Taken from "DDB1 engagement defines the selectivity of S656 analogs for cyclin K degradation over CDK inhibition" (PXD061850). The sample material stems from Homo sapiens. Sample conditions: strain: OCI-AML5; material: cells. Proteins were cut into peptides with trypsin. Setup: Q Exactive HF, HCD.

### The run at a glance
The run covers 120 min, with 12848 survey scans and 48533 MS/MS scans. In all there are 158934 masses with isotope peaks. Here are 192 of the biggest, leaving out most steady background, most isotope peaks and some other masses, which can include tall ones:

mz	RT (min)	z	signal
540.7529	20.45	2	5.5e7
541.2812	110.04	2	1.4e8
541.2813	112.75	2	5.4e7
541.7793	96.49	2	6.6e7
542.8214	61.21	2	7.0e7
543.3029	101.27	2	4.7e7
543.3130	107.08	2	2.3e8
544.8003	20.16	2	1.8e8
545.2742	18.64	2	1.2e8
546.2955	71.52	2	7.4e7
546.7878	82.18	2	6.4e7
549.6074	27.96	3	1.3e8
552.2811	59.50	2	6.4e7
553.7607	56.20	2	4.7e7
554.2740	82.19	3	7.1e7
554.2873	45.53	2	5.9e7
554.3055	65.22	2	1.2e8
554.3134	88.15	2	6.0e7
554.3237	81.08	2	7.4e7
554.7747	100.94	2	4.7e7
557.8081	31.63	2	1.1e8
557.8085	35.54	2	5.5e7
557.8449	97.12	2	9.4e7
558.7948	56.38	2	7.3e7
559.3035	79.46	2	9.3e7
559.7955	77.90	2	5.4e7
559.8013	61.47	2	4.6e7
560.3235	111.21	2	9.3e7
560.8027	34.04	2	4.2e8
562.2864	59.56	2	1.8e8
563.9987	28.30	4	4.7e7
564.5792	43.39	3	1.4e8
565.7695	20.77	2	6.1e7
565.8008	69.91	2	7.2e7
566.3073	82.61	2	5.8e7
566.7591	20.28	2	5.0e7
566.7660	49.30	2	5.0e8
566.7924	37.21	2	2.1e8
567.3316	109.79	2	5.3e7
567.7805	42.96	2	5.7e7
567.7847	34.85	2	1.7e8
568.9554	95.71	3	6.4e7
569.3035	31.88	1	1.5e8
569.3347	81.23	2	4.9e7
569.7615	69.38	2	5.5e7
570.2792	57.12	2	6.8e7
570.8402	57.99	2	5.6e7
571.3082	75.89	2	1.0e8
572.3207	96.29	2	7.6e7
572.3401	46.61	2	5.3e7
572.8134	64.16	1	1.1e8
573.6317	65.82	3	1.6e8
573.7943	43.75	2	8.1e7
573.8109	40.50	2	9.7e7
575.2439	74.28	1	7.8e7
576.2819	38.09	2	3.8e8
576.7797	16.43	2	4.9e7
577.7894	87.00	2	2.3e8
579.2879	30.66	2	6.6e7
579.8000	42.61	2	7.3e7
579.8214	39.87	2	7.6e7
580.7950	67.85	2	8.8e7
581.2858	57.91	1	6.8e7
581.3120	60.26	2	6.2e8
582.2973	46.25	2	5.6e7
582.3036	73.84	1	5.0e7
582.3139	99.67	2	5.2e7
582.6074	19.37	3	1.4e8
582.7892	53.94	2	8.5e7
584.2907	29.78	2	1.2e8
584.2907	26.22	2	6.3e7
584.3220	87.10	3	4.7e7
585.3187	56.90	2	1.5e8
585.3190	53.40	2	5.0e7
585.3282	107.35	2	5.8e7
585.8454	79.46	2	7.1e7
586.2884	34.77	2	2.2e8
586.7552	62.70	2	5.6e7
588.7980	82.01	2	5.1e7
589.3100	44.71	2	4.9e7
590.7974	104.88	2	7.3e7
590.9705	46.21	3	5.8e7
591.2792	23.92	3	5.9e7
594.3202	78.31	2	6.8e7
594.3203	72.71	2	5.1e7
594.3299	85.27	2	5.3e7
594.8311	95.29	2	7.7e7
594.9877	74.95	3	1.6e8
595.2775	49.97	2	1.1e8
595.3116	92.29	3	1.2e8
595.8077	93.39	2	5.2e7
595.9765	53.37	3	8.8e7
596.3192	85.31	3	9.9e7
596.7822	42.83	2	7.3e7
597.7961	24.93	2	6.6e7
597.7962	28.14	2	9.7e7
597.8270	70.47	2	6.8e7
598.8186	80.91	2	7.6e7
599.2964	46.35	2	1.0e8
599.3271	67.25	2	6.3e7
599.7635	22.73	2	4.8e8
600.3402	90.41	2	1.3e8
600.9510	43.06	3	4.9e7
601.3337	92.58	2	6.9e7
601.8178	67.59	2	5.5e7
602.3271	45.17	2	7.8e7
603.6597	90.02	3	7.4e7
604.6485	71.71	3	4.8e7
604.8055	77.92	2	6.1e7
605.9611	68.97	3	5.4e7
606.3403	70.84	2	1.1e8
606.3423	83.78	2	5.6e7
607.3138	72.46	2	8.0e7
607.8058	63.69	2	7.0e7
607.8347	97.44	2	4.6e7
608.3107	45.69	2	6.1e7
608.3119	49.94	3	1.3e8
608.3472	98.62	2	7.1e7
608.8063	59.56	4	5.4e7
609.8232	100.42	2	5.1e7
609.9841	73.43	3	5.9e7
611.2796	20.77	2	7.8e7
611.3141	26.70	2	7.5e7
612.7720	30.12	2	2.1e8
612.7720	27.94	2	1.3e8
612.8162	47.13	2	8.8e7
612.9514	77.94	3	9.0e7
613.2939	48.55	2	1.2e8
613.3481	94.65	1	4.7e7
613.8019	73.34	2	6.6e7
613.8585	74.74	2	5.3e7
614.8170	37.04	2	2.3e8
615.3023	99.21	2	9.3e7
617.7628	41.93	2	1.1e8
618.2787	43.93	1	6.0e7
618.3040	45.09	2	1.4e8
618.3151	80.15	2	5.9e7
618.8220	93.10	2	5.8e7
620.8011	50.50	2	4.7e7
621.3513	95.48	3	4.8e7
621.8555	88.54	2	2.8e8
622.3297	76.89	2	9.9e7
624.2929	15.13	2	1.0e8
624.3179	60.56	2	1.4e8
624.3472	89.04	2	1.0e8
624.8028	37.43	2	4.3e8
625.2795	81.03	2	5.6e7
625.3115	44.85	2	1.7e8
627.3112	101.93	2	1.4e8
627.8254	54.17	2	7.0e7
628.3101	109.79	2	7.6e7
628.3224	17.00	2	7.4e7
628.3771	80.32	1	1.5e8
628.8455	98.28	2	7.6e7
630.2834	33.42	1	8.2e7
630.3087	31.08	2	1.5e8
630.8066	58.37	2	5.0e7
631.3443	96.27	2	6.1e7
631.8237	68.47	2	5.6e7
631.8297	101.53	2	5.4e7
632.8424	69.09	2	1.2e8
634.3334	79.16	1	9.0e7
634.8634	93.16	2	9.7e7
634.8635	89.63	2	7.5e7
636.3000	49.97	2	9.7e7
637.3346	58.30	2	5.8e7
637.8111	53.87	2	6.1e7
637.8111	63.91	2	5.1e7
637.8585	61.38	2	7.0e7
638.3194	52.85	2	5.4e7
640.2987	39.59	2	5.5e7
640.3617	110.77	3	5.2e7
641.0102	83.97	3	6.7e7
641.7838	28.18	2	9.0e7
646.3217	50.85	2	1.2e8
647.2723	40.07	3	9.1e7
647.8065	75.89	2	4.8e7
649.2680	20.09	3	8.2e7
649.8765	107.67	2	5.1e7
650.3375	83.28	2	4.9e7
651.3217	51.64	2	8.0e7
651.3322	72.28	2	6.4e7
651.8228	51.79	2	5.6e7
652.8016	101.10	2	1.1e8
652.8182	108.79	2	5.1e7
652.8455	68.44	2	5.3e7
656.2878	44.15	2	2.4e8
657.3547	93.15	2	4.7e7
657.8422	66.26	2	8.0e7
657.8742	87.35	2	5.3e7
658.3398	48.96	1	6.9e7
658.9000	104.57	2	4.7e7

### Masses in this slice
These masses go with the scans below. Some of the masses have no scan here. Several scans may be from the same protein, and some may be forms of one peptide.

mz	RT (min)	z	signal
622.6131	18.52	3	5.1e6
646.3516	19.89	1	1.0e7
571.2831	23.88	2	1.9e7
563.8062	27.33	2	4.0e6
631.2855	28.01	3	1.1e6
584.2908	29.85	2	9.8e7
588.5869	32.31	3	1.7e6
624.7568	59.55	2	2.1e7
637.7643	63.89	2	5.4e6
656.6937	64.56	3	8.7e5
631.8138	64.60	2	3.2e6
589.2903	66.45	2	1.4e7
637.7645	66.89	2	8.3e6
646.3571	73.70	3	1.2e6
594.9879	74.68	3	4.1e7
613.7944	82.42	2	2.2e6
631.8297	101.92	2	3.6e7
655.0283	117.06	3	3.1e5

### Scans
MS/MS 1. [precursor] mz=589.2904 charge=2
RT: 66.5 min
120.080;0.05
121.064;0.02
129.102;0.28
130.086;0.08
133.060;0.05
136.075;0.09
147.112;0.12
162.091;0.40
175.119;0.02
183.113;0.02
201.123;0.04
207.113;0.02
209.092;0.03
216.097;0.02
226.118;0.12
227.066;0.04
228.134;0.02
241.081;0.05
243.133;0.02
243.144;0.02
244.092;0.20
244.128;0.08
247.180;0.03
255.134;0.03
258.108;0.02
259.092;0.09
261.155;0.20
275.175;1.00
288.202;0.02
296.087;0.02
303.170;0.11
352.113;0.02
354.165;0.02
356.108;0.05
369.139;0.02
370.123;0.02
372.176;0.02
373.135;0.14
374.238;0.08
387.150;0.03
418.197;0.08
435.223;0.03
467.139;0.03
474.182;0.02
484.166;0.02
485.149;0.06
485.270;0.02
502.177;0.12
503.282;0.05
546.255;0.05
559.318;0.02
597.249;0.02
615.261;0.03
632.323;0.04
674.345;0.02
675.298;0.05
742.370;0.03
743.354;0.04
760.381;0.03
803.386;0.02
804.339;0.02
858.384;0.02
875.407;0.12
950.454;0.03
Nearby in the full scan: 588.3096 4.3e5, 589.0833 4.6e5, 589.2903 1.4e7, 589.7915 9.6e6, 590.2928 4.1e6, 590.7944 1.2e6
Interpretation: [Delta:H(2)C(2)]-YIDQEELNK 0.90
Protein: Heat shock protein HSP 90-beta (HSP90AB1, P08238) (or a close relative)
Fragment matches: 275.175 a2, 162.091 a1, 129.102 y1-H2O, 244.092 int. DQ, 261.155 y2, 373.135 int. DQE, 502.177 int. DQEE, 147.112 y1, 875.407 y7, 303.170 b2, 259.092 int. EE, 136.075 Imm-Y, 374.238 y3, 244.128 y2-NH3, 130.086 y1-NH3, 418.197 b3, 503.282 y4, 241.081 int. EE-H2O, 675.298 b5, 546.255 b4, 632.323 y5, 743.354 y6-NH3, 387.150 int. QEE, 742.370 y6-H2O, 760.381 y6, 485.270 y4-H2O, 243.133 int. EL, 243.144 y2-H2O, 372.176 int. EEL, 369.139 int. QEE-H2O, 216.097 int. DQ-CO, 858.384 y7-NH3, 804.339 b6, 258.108 int. QE, 228.134 int. LN, 354.165 int. EEL-H2O

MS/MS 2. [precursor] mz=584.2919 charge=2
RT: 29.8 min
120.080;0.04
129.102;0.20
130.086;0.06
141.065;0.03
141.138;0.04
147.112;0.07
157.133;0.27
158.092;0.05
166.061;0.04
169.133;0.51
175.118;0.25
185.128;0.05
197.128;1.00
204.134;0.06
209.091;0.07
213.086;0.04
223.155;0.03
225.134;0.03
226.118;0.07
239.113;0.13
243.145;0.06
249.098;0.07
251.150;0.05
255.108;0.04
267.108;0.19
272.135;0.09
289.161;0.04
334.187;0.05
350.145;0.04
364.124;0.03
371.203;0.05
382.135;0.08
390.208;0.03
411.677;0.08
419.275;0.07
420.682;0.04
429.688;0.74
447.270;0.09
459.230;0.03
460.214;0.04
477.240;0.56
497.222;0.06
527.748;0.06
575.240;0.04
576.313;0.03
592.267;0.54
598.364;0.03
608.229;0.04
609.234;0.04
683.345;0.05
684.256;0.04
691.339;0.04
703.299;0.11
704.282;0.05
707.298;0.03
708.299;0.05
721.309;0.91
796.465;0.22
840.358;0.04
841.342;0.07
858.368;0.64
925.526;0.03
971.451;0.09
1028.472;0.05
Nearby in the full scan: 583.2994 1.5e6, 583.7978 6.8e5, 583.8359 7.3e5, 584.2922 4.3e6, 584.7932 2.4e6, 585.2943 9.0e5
Interpretation: [Delta:H(2)C(2)]-LGIHEDSTNR 0.90
Protein: Heat shock protein HSP 90-beta (HSP90AB1, P08238)
Fragment matches: 197.128 b2, 721.309 y6, 429.688 y7^2, 858.368 y7, 477.240 y4, 592.267 y5, 169.133 a2, 175.118 y1, 267.108 int. HE, 239.113 int. HE-CO, 703.299 y6-H2O, 447.270 b4, 971.451 y8, 272.135 y2-NH3, 382.135 int. HED, 419.275 a4, 249.098 int. HE-H2O, 841.342 y7-NH3, 704.282 y6-NH3, 158.092 y1-NH3, 1028.472 y9, 251.150 int. IH, 420.682 y7-H2O^2, 575.240 y5-NH3, 840.358 y7-H2O, 460.214 y4-NH3, 289.161 y2, 691.339 b6, 390.208 y3, 223.155 int. IH-CO, 576.313 b5, 364.124 int. HED-H2O, 459.230 y4-H2O

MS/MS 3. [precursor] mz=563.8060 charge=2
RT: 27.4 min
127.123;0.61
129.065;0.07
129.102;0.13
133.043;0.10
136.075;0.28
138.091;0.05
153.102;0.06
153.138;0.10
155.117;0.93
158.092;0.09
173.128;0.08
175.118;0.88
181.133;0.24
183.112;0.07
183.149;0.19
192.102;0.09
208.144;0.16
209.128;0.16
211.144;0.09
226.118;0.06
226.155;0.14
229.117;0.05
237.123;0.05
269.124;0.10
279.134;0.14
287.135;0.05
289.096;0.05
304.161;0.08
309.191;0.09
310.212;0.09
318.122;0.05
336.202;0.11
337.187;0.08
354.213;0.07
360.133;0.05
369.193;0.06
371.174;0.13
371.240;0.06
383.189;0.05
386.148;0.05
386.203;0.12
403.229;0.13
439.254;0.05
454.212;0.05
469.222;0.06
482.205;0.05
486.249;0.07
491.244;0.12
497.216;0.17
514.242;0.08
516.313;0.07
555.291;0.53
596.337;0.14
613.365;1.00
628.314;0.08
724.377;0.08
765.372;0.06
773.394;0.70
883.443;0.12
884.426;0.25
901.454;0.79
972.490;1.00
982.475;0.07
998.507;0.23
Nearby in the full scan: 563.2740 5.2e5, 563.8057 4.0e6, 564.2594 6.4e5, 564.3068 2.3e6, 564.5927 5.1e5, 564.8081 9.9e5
Interpretation: [Delta:H(2)C(2)]-KAQC[Carbamidomethyl]PIVER 0.90
Protein: Small ribosomal subunit protein uS7 (RPS5, P46782)
Fragment matches: 613.365 y5, 972.490 y8, 155.117 b1, 175.118 y1, 901.454 y7, 773.394 y6, 127.123 a1, 555.291 precursor-NH3^2, 884.426 y7-NH3, 183.149 int. PI-CO, 497.216 b4-NH3, 208.144 b2-H2O, 209.128 b2-NH3, 226.155 b2, 596.337 y5-NH3, 371.174 int. C[Carbamidomethyl]PI, 403.229 y3, 883.443 y7-H2O, 386.203 y3-NH3, 336.202 b3-H2O, 133.043 Imm-C(cam), 158.092 y1-NH3, 310.212 int. PIV, 211.144 int. PI, 724.377 b6, 337.187 b3-NH3, 514.242 b4, 304.161 y2, 354.213 b3, 486.249 a4, 516.313 y4, 289.096 int. QC[Carbamidomethyl], 360.133 int. AQC[Carbamidomethyl], 229.117 int. VE, 439.254 int. PIVE, 386.148 int. QC[Carbamidomethyl]P, 287.135 y2-NH3

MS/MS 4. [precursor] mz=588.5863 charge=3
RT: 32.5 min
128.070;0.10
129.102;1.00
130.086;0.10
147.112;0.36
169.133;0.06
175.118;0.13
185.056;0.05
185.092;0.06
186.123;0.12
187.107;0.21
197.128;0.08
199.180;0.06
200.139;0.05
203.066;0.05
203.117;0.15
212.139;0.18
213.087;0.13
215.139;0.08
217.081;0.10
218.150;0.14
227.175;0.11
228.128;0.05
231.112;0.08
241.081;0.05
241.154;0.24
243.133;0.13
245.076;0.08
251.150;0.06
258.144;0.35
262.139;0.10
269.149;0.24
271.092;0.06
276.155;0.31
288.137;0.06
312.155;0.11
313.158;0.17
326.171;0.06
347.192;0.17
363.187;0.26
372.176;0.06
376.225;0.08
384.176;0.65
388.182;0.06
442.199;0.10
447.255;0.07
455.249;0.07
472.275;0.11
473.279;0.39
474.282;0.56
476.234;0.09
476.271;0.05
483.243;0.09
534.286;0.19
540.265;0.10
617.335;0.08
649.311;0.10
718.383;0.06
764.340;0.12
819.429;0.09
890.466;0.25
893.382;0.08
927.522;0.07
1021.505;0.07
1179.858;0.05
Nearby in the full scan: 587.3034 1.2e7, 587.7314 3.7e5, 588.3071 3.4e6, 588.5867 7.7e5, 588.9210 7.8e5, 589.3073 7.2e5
Interpretation: [Delta:H(2)C(2)]-IEDVGSDEEDDSGKDK 0.90
Protein: Heat shock protein HSP 90-beta (HSP90AB1, P08238) (or a close relative)
Fragment matches: 129.102 y1-H2O, 384.176 b3, 147.112 y1, 269.149 b2, 241.154 a2, 187.107 y3-NH3^2, 534.286 y5, 764.340 y7, 130.086 y1-NH3, 540.265 b5, 649.311 y6, 262.139 y2, 483.243 b4, 893.382 y8, 447.255 y4, 455.249 a4, 388.182 int. DSGK

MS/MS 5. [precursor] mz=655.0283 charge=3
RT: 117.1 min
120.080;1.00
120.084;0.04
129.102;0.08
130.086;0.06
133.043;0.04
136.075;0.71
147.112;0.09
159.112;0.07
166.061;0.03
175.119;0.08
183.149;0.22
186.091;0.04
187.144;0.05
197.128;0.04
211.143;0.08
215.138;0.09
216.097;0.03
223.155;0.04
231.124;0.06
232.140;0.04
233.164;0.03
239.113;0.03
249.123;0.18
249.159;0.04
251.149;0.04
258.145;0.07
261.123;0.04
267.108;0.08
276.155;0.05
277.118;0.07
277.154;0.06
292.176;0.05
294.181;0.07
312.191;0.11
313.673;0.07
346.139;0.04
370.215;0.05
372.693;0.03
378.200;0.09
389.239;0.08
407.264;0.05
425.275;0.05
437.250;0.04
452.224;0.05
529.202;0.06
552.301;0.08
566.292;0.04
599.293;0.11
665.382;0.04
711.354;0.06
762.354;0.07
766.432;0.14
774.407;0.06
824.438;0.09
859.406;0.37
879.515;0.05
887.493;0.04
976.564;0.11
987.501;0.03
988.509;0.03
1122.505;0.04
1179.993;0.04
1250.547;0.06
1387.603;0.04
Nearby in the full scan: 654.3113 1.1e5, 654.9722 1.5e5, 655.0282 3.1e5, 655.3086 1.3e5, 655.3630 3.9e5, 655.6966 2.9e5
Interpretation: [Delta:H(2)C(2)]-KHSQFIGYPITLYLEK 0.20 / [Delta:H(2)C(2)]-KHSQFLGYPITLYLEK 0.20
The sequence fits with Ile and with Leu.
Protein: Heat shock protein HSP 90-beta (HSP90AB1, P08238) (or a close relative), if the peptide is right
Fragment matches (top candidate): 120.080 Imm-F, 136.075 Imm-Y, 183.149 int. PI-CO, 766.432 y6, 312.191 int. PIT, 976.564 y8, 147.112 y1, 824.438 b7, 215.138 int. IT, 378.200 int. TLY, 552.301 y4, 129.102 y1-H2O, 389.239 y3, 211.143 int. PI, 258.145 y2-H2O, 294.181 int. PIT-H2O, 277.154 int. LY, 130.086 y1-NH3, 425.275 int. PITL, 187.144 int. IT-CO, 292.176 b2, 276.155 y2, 879.515 y7, 665.382 y5, 197.128 int. IT-H2O, 249.159 int. LY-CO, 261.123 int. YP, 216.097 int. SQ, 988.509 b8 13C, 987.501 b8

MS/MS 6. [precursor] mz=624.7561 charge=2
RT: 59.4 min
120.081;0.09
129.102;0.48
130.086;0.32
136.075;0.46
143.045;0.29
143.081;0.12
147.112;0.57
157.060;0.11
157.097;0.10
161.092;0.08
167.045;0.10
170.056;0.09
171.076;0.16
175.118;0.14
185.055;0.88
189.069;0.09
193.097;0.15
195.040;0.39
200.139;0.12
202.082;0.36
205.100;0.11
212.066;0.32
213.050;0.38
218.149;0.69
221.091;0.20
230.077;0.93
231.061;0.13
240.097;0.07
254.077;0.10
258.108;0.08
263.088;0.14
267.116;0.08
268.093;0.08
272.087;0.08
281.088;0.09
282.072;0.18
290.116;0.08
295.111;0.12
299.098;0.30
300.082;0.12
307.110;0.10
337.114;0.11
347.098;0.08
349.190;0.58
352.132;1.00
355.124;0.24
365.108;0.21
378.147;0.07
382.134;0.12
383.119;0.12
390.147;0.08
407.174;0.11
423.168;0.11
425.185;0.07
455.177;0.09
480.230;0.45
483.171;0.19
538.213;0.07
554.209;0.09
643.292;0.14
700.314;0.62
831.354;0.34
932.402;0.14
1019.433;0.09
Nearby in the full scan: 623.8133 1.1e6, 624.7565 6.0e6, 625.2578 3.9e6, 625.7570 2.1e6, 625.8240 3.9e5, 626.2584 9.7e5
Interpretation: DNSTMGYMMAK 0.99
Protein: Heat shock protein HSP 90-beta (HSP90AB1, P08238) (or a close relative)
Fragment matches: 352.132 int. MGY, 230.077 b2, 218.149 y2, 700.314 y6, 349.190 y3, 147.112 y1, 129.102 y1-H2O, 136.075 Imm-Y, 480.230 y4, 213.050 b2-NH3, 202.082 a2, 831.354 y7, 212.066 b2-H2O, 130.086 y1-NH3, 299.098 b3-H2O, 221.091 int. GY, 483.171 int. MGYM, 193.097 int. GY-CO, 932.402 y8, 263.088 int. MM, 643.292 y5, 300.082 b3-NH3, 295.111 int. YM, 200.139 y2-H2O, 189.069 int. MG, 1019.433 y9, 267.116 int. YM-CO, 290.116 int. TMG

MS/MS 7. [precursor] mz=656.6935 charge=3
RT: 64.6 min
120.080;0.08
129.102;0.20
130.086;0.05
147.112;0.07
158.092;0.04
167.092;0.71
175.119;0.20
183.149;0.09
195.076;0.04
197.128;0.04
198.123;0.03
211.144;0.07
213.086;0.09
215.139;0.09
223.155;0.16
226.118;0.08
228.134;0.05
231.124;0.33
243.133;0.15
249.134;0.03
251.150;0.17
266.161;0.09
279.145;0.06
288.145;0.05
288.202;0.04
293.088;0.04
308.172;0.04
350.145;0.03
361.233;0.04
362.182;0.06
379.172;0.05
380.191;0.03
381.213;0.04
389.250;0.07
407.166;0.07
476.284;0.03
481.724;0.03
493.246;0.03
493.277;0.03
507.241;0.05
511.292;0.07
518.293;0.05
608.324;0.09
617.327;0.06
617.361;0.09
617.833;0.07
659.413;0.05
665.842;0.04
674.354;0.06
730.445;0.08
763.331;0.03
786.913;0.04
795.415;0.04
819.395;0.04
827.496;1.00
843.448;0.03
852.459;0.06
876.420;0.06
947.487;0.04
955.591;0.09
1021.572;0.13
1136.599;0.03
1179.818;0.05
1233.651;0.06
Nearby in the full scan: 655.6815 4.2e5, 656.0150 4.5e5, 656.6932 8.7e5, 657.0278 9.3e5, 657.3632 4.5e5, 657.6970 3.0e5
Interpretation: KHLEINPDH[Carbamidomethyl]PIVETLR 0.90
Protein: Heat shock protein HSP 90-beta (HSP90AB1, P08238)
Fragment matches: 827.496 y7, 175.119 y1, 1021.572 y8, 266.161 b2, 608.324 y10-H2O^2, 617.361 y5, 730.445 y6, 617.833 y10^2 13C, 511.292 y8^2, 407.166 int. PDH[Carbamidomethyl], 389.250 y3, 674.354 y11^2, 362.182 int. HLE-H2O, 617.327 y10^2, 1233.651 y10, 518.293 y4, 795.415 y13^2, 158.092 y1-NH3, 665.842 y11-NH3^2, 288.202 y2, 361.233 b3-H2O, 947.487 b8, 380.191 int. HLE, 843.448 y14-NH3^2, 1136.599 y9, 493.277 int. HLEI, 249.134 b2-NH3

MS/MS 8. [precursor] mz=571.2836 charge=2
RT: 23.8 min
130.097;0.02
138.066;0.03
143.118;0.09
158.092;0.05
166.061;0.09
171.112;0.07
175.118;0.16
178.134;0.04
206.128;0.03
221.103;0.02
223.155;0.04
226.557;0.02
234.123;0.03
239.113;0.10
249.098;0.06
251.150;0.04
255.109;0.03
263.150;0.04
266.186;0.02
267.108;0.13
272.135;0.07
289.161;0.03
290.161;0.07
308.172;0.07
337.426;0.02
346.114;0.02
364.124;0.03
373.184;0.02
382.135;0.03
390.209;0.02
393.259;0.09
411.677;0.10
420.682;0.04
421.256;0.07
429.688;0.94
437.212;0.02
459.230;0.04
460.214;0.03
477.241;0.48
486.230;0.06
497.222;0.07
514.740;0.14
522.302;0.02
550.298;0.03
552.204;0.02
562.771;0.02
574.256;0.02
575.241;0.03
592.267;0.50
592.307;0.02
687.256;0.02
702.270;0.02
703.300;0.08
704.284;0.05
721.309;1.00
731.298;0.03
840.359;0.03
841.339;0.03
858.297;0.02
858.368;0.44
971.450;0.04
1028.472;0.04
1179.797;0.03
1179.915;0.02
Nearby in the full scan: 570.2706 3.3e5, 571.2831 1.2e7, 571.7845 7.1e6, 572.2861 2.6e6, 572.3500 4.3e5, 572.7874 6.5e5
Relative to scan 2, this peptide measures about 26.02 Da lighter. Recurring here: scan 2's y3, y4, y5, y6, y7, y7^2, y8 and y9. Shifted by that mass: scan 2's b2 to 171.112, b4 to 421.256, b5 to 550.298.
Interpretation: LGIHEDSTNR 0.99
Protein: Heat shock protein HSP 90-beta (HSP90AB1, P08238)
Fragment matches: 721.309 y6, 429.688 y7^2, 592.267 y5, 477.241 y4, 858.368 y7, 175.118 y1, 514.740 y9^2, 267.108 int. HE, 239.113 int. HE-CO, 143.118 a2, 393.259 a4, 703.300 y6-H2O, 171.112 b2, 421.256 b4, 308.172 int. GIH, 272.135 y2-NH3, 249.098 int. HE-H2O, 486.230 y8^2, 158.092 y1-NH3, 704.284 y6-NH3, 251.150 int. IH, 420.682 y7-H2O^2, 223.155 int. IH-CO, 1028.472 y9, 971.450 y8, 459.230 y4-H2O, 382.135 int. HED, 841.339 y7-NH3, 364.124 int. HED-H2O, 575.241 y5-NH3, 289.161 y2, 460.214 y4-NH3, 550.298 b5, 840.359 y7-H2O, 390.209 y3, 266.186 b3-H2O, 562.771 precursor-NH3^2, 437.212 int. GIHE, 574.256 y5-H2O, 522.302 a5, 373.184 y3-NH3

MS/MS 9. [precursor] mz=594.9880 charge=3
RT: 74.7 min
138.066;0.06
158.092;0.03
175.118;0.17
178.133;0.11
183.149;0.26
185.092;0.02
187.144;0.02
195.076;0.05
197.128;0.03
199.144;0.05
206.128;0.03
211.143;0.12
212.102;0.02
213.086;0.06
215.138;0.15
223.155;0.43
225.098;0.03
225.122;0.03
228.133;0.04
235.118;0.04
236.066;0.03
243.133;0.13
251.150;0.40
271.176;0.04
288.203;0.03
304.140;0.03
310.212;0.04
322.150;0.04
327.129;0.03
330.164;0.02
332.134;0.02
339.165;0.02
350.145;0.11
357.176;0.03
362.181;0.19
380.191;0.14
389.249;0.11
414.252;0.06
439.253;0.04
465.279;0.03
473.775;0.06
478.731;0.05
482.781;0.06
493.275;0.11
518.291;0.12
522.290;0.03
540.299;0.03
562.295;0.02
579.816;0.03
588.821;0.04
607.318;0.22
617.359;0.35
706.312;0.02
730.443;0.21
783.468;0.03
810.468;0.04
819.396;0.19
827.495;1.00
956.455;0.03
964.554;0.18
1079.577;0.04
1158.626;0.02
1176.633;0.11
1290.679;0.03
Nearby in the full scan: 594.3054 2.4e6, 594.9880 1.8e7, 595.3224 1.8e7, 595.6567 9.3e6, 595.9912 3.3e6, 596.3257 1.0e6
Relative to scan 7, this peptide measures about 185.12 Da lighter. Shared peaks include that scan's y1, y2, y3, y4, y5, y6 and y7.
Interpretation: HLEINPDHPIVETLR 0.99
Protein: Heat shock protein HSP 90-beta (HSP90AB1, P08238)
Fragment matches: 827.495 y7, 223.155 a2, 251.150 b2, 617.359 y5, 183.149 int. PI-CO, 607.318 b5, 730.443 y6, 819.396 b7, 362.181 b3-H2O, 964.554 y8, 175.118 y1, 215.138 int. TL, 380.191 b3, 243.133 int. LE, 211.143 int. PI, 518.291 y4, 389.249 y3, 493.275 b4, 350.145 int. PDH, 1176.633 y10, 213.086 int. PD, 414.252 y7^2, 473.775 y8-H2O^2, 482.781 y8^2, 478.731 b8^2, 310.212 int. PIV, 588.821 y10^2, 810.468 y7-NH3, 439.253 int. PIVE, 235.118 int. HP, 271.176 y2-NH3, 228.133 int. IN, 1079.577 y9, 197.128 int. TL-H2O, 465.279 a4, 158.092 y1-NH3, 288.203 y2, 357.176 int. EIN, 579.816 y10-H2O^2, 1290.679 y11, 540.299 y9^2, 327.129 int. NPD, 956.455 b8, 225.122 int. LE-H2O, 212.102 int. NP, 185.092 int. PD-CO, 1158.626 y10-H2O, 339.165 int. EIN-H2O, 330.164 int. VET, 187.144 int. TL-CO

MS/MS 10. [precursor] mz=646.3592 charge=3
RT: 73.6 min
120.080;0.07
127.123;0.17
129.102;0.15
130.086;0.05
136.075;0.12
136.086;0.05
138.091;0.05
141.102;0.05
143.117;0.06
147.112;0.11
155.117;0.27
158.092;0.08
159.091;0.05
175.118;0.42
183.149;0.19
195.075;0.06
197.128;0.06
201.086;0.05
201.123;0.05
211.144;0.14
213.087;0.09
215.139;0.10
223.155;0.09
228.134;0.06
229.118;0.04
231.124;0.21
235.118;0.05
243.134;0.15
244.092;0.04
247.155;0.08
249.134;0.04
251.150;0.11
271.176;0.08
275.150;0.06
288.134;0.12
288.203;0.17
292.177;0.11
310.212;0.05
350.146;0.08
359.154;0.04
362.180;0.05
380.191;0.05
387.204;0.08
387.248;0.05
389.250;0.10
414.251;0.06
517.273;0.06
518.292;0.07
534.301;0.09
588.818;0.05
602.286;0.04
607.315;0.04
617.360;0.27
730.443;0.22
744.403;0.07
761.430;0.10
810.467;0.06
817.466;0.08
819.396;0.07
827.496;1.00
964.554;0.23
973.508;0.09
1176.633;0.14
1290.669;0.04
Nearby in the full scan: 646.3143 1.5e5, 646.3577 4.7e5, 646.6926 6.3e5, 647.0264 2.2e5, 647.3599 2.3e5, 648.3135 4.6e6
Compared with scan 7, the neutral mass is about 31.00 Da lighter. Recurring here: that scan's y1, y2, y3, y4, y5, y6 and y7.
Interpretation: [Delta:H(2)C(2)]-KHLEINPDHPIVETLR 0.90
Protein: Heat shock protein HSP 90-beta (HSP90AB1, P08238)
Fragment matches: 827.496 y7, 175.118 y1, 155.117 b1, 617.360 y5, 964.554 y8, 730.443 y6, 183.149 int. PI-CO, 127.123 a1, 288.203 y2, 243.134 int. LE, 1176.633 y10, 211.144 int. PI, 292.177 b2, 251.150 int. HL, 761.430 b6, 215.139 int. TL, 389.250 y3, 534.301 b4, 973.508 b8, 213.087 int. PD, 223.155 int. HL-CO, 350.146 int. PDH, 271.176 y2-NH3, 158.092 y1-NH3, 744.403 b6-NH3, 518.292 y4, 414.251 y7^2, 517.273 b4-NH3, 197.128 int. TL-H2O, 810.467 y7-NH3, 275.150 b2-NH3, 228.134 int. IN, 235.118 int. HP, 387.248 b3-H2O, 380.191 int. HLE, 362.180 int. HLE-H2O, 588.818 y10^2, 310.212 int. PIV, 201.123 int. VE-CO, 1290.669 y11, 229.118 int. VE

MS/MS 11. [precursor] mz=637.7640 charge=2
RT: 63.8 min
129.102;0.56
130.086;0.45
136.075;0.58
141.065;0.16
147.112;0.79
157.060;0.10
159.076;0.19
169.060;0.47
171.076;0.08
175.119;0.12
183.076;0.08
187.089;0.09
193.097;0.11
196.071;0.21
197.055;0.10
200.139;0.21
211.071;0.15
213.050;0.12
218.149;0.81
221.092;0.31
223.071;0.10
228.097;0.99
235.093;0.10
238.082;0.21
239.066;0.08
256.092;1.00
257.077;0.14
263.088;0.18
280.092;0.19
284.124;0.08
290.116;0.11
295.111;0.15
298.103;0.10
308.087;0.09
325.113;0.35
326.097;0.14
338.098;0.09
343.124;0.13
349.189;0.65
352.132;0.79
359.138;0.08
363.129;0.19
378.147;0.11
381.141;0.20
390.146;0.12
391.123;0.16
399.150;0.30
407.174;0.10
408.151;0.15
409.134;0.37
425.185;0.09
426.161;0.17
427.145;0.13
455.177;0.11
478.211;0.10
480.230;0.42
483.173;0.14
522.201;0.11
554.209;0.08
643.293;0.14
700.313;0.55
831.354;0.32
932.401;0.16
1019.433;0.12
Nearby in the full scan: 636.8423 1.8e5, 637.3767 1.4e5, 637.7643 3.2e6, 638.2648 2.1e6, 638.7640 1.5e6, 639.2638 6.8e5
Relative to scan 6, the neutral mass is about 26.02 Da heavier. Shared peaks include that scan's y2, y3, y4, y5, y6, y7, y8 and y9. Moved by the same mass: scan 6's b2 to 256.092.
Interpretation: [Delta:H(2)C(2)]-DNSTMGYMMAK 0.85
Protein: Heat shock protein HSP 90-beta (HSP90AB1, P08238) (or a close relative)
Fragment matches: 256.092 b2, 228.097 a2, 218.149 y2, 147.112 y1, 352.132 int. MGY, 349.189 y3, 136.075 Imm-Y, 129.102 y1-H2O, 700.313 y6, 130.086 y1-NH3, 480.230 y4, 325.113 b3-H2O, 831.354 y7, 221.092 int. GY, 200.139 y2-H2O, 238.082 b2-H2O, 263.088 int. MM, 426.161 b4-H2O, 932.401 y8, 295.111 int. YM, 326.097 b3-NH3, 643.293 y5, 483.173 int. MGYM, 343.124 b3, 427.145 b4-NH3, 1019.433 y9, 290.116 int. TMG, 193.097 int. GY-CO, 235.093 int. MM-CO, 239.066 b2-NH3

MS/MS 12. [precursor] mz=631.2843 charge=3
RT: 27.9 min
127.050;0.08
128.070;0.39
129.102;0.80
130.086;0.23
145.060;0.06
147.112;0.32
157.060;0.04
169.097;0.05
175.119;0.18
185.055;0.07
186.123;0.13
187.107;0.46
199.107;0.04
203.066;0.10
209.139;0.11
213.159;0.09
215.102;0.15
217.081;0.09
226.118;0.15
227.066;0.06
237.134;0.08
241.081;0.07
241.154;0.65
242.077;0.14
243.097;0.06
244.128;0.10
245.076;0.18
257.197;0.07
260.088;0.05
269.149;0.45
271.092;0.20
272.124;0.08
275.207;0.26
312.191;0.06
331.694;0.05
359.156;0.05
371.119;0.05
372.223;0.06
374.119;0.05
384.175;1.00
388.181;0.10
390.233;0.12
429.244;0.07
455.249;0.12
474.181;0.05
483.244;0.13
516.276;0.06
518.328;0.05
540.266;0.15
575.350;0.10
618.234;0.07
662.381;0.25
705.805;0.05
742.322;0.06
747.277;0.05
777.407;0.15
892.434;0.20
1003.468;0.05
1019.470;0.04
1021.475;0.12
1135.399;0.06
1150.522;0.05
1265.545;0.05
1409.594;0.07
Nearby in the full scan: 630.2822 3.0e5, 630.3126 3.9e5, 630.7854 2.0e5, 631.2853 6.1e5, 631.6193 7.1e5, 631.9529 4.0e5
Compared with scan 4, this peptide measures about 128.09 Da heavier. Recurring here: scan 4's b2, b3, b4, b5 and y1. Shifted by that mass: that scan's y2 to 390.233 (y3 here), y4 to 575.350 (y5 here), y5 to 662.381 (y6 here), y6 to 777.407 (y7 here), y7 to 892.434 (y8 here).
Interpretation: [Delta:H(2)C(2)]-IEDVGSDEEDDSGKDKK 0.90
Protein: Heat shock protein HSP 90-beta (HSP90AB1, P08238) (or a close relative)
Fragment matches: 384.175 b3, 129.102 y1-H2O, 241.154 a2, 187.107 y3-NH3^2, 269.149 b2, 147.112 y1, 275.207 y2, 662.381 y6, 130.086 y1-NH3, 892.434 y8, 245.076 int. ED, 777.407 y7, 540.266 b5, 215.102 int. DV, 242.077 int. GSD-H2O, 186.123 int. GK, 483.244 b4, 455.249 a4, 390.233 y3, 1021.475 y9, 244.128 int. KD, 388.181 int. DSGK, 203.066 int. SD, 575.350 y5, 217.081 int. ED-CO, 127.050 int. GS-H2O, 272.124 int. DVG, 185.055 int. SD-H2O, 1409.594 y13, 257.197 y2-H2O, 429.244 int. GKDK, 227.066 int. ED-H2O, 145.060 int. GS, 372.223 y3-H2O, 742.322 b7, 1150.522 y10, 1265.545 y11, 260.088 int. GSD, 374.119 int. DEE, 331.694 y6^2, 1003.468 y9-H2O, 518.328 y4, 359.156 int. DVGS

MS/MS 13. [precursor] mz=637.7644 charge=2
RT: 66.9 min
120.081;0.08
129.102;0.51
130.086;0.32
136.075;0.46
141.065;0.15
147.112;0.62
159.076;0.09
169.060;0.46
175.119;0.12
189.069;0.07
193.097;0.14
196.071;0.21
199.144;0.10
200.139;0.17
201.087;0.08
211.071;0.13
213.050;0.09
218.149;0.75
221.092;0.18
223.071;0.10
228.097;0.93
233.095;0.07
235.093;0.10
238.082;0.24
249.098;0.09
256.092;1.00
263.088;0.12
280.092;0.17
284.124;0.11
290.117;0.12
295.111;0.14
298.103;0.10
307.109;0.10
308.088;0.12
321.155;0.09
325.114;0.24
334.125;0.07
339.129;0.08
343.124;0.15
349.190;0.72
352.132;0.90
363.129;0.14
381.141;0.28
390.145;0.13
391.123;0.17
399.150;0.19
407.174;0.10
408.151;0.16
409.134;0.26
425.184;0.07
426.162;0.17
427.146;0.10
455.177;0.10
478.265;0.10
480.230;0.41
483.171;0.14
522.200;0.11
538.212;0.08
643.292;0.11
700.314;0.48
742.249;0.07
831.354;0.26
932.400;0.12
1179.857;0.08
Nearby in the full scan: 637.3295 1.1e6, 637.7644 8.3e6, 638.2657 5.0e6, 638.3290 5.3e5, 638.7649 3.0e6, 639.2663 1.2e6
The same precursor as scan 11, but 3 min later. Recurring here: scan 11's y1, y2, y3, y4, y5, y6, y7 and y8.
Interpretation: [Delta:H(2)C(2)]-DNSTMGYMMAK 0.85
Protein: Heat shock protein HSP 90-beta (HSP90AB1, P08238) (or a close relative)
Fragment matches: 256.092 b2, 228.097 a2, 352.132 int. MGY, 218.149 y2, 349.190 y3, 147.112 y1, 129.102 y1-H2O, 700.314 y6, 136.075 Imm-Y, 480.230 y4, 130.086 y1-NH3, 831.354 y7, 325.114 b3-H2O, 238.082 b2-H2O, 221.092 int. GY, 200.139 y2-H2O, 426.162 b4-H2O, 343.124 b3, 193.097 int. GY-CO, 295.111 int. YM, 483.171 int. MGYM, 263.088 int. MM, 932.400 y8, 290.117 int. TMG, 643.292 y5, 427.146 b4-NH3, 235.093 int. MM-CO, 233.095 int. TM, 189.069 int. MG, 334.125 int. MMA

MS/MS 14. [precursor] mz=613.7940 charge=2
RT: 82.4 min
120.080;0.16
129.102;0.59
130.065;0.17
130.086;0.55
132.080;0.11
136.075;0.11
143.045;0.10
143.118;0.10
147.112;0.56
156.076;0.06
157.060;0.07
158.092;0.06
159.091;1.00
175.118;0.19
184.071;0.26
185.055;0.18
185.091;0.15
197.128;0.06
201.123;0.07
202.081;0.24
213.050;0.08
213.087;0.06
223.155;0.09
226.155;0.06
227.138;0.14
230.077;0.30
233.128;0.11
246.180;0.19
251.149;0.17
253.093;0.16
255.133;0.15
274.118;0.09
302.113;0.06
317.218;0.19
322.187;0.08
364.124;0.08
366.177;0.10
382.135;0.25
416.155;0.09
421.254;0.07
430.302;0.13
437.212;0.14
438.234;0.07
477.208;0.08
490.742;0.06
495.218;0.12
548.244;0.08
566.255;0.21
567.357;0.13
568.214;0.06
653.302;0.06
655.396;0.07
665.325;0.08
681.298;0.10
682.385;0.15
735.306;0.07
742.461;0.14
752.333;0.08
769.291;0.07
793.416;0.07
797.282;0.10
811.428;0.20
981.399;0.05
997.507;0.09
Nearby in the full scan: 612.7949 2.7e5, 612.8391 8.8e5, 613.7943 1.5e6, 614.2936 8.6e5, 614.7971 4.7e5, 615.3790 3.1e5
Interpretation: NDWEDHLAVK 0.99
Protein: Heat shock protein HSP 90-beta (HSP90AB1, P08238) (or a close relative)
Fragment matches: 159.091 Imm-W, 129.102 y1-H2O, 147.112 y1, 130.086 y1-NH3, 230.077 b2, 382.135 int. EDH, 202.081 a2, 811.428 y7, 246.180 y2, 317.218 y3, 251.149 int. HL, 253.093 int. DH, 682.385 y6, 437.212 int. DHLA, 567.357 y5, 430.302 y4, 495.218 int. EDHL, 366.177 int. DHL, 797.282 b6, 274.118 int. DW-CO, 416.155 b3, 223.155 int. HL-CO, 997.507 y8, 322.187 int. HLA, 213.050 b2-NH3, 364.124 int. EDH-H2O, 769.291 a6, 793.416 y7-H2O, 421.254 int. HLAV, 490.742 y8-NH3^2, 568.214 int. WEDH, 302.113 int. DW, 981.399 b8

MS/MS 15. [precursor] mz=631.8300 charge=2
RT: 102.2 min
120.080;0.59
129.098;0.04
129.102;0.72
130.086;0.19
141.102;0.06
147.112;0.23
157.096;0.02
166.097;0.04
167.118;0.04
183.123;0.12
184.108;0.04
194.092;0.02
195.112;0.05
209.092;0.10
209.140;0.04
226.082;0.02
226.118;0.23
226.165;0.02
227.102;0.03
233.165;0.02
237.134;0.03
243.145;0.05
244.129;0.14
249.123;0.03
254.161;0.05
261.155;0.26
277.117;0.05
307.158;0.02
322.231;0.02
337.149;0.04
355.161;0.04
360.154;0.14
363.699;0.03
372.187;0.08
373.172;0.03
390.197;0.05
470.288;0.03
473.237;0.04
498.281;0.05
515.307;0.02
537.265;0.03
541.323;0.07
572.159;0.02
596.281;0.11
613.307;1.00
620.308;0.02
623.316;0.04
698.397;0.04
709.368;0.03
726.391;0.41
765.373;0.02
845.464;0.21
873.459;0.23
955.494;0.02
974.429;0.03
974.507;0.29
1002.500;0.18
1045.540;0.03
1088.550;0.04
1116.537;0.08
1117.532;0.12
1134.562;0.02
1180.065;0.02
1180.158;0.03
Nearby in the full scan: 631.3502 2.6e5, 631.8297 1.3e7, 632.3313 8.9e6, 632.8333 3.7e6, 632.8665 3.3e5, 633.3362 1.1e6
Interpretation: [Delta:H(2)C(2)]-RAPFDLFENK 0.85
Protein: Heat shock protein HSP 90-beta (HSP90AB1, P08238) (or a close relative)
Fragment matches: 613.307 b5, 129.102 y1-H2O, 120.080 Imm-F, 726.391 b6, 974.507 a8, 261.155 y2, 147.112 y1, 873.459 b7, 845.464 a7, 130.086 y1-NH3, 1002.500 b8, 244.129 y2-NH3, 360.154 int. PFD, 183.123 b1, 596.281 b5-NH3, 372.187 y3-H2O, 1116.537 b9, 277.117 int. FE, 254.161 b2, 498.281 b4, 243.145 y2-H2O, 390.197 y3, 623.316 precursor-NH3^2, 1088.550 a9, 473.237 int. PFDL, 698.397 a6, 237.134 b2-NH3, 249.123 int. FE-CO, 470.288 a4, 537.265 y4, 363.699 b6^2, 373.172 y3-NH3, 709.368 b6-NH3, 226.165 a2, 620.308 int. PFDLF, 307.158 b5^2, 765.373 y6

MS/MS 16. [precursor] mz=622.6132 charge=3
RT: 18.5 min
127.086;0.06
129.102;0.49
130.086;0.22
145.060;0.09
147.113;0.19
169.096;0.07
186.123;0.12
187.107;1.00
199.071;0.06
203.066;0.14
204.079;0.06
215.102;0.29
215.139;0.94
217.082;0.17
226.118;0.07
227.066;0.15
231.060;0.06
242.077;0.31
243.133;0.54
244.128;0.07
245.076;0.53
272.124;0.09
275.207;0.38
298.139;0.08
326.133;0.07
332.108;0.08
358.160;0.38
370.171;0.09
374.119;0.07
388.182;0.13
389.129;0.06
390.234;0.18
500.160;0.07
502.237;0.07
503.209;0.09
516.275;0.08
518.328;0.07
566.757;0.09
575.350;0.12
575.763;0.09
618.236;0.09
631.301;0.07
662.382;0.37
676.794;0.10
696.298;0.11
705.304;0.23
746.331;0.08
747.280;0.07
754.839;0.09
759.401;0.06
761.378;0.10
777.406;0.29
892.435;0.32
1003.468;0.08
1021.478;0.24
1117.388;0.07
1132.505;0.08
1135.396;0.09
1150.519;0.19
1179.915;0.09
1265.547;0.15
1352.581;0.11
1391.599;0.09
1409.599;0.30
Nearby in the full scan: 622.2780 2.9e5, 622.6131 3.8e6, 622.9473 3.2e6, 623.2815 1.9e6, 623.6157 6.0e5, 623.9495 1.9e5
Relative to scan 12, the neutral mass is about 26.01 Da lighter. Shared peaks include that scan's y5, y6, y7, y8, y9, y10, y11 and y13. Moved by the same mass: scan 12's b2 to 243.133, b3 to 358.160.
Interpretation: IEDVGSDEEDDSGKDKK 0.99
Protein: Heat shock protein HSP 90-beta (HSP90AB1, P08238) (or a close relative)
Fragment matches: 187.107 y3-NH3^2, 215.139 a2, 243.133 b2, 245.076 int. ED, 129.102 y1-H2O, 358.160 b3, 275.207 y2, 662.382 y6, 892.435 y8, 1409.599 y13, 777.406 y7, 215.102 int. DV, 1021.478 y9, 705.304 y13^2, 130.086 y1-NH3, 1150.519 y10, 147.113 y1, 390.234 y3, 217.082 int. ED-CO, 227.066 int. ED-H2O, 1265.547 y11, 203.066 int. SD, 388.182 int. DSGK, 575.350 y5, 186.123 int. GK, 1352.581 y12, 696.298 y13-H2O^2, 676.794 y12^2, 1391.599 y13-H2O, 754.839 y14^2, 575.763 y10^2, 272.124 int. DVG, 566.757 y10-H2O^2, 145.060 int. GS, 332.108 int. SDE, 746.331 y14-NH3^2, 1132.505 y10-H2O, 1003.468 y9-H2O, 244.128 int. KD, 374.119 int. DEE, 502.237 y9-H2O^2, 518.328 y4, 231.060 int. DD, 759.401 y7-H2O, 389.129 int. GSDE

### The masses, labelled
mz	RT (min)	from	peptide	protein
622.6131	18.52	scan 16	IEDVGSDEEDDSGKDKK	HSP90AB1 (or a close relative)
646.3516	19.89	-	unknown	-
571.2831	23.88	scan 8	LGIHEDSTNR	HSP90AB1
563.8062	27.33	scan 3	[Delta:H(2)C(2)]-KAQC[Carbamidomethyl]PIVER	RPS5
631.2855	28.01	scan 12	[Delta:H(2)C(2)]-IEDVGSDEEDDSGKDKK	HSP90AB1 (or a close relative)
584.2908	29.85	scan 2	[Delta:H(2)C(2)]-LGIHEDSTNR	HSP90AB1
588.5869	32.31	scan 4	[Delta:H(2)C(2)]-IEDVGSDEEDDSGKDK	HSP90AB1 (or a close relative)
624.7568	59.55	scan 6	DNSTMGYMMAK	HSP90AB1 (or a close relative)
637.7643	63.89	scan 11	[Delta:H(2)C(2)]-DNSTMGYMMAK	HSP90AB1 (or a close relative)
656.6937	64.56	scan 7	KHLEINPDH[Carbamidomethyl]PIVETLR	HSP90AB1
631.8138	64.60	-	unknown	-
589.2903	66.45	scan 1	[Delta:H(2)C(2)]-YIDQEELNK	HSP90AB1 (or a close relative)
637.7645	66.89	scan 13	[Delta:H(2)C(2)]-DNSTMGYMMAK	HSP90AB1 (or a close relative)
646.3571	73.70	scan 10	[Delta:H(2)C(2)]-KHLEINPDHPIVETLR	HSP90AB1
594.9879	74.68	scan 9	HLEINPDHPIVETLR	HSP90AB1
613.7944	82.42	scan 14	NDWEDHLAVK	HSP90AB1 (or a close relative)
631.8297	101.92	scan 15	[Delta:H(2)C(2)]-RAPFDLFENK	HSP90AB1 (or a close relative)
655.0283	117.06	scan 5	[Delta:H(2)C(2)]-KHSQFIGYPITLYLEK (only a guess)	HSP90AB1 (or a close relative), if the peptide is right

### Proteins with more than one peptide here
- Scans 1, 2, 4, 6, 7, 8, 9, 10, 11, 12, 13, 14, 15 and 16: 9 peptides of Heat shock protein HSP 90-beta (HSP90AB1, P08238). These scans cover residues 250-266, 276-284, 310-319, 338-347, 439-448 and 613-639 of its 724 residues. 6 of the peptides could also come from a close relative. Scan 5 may belong here too.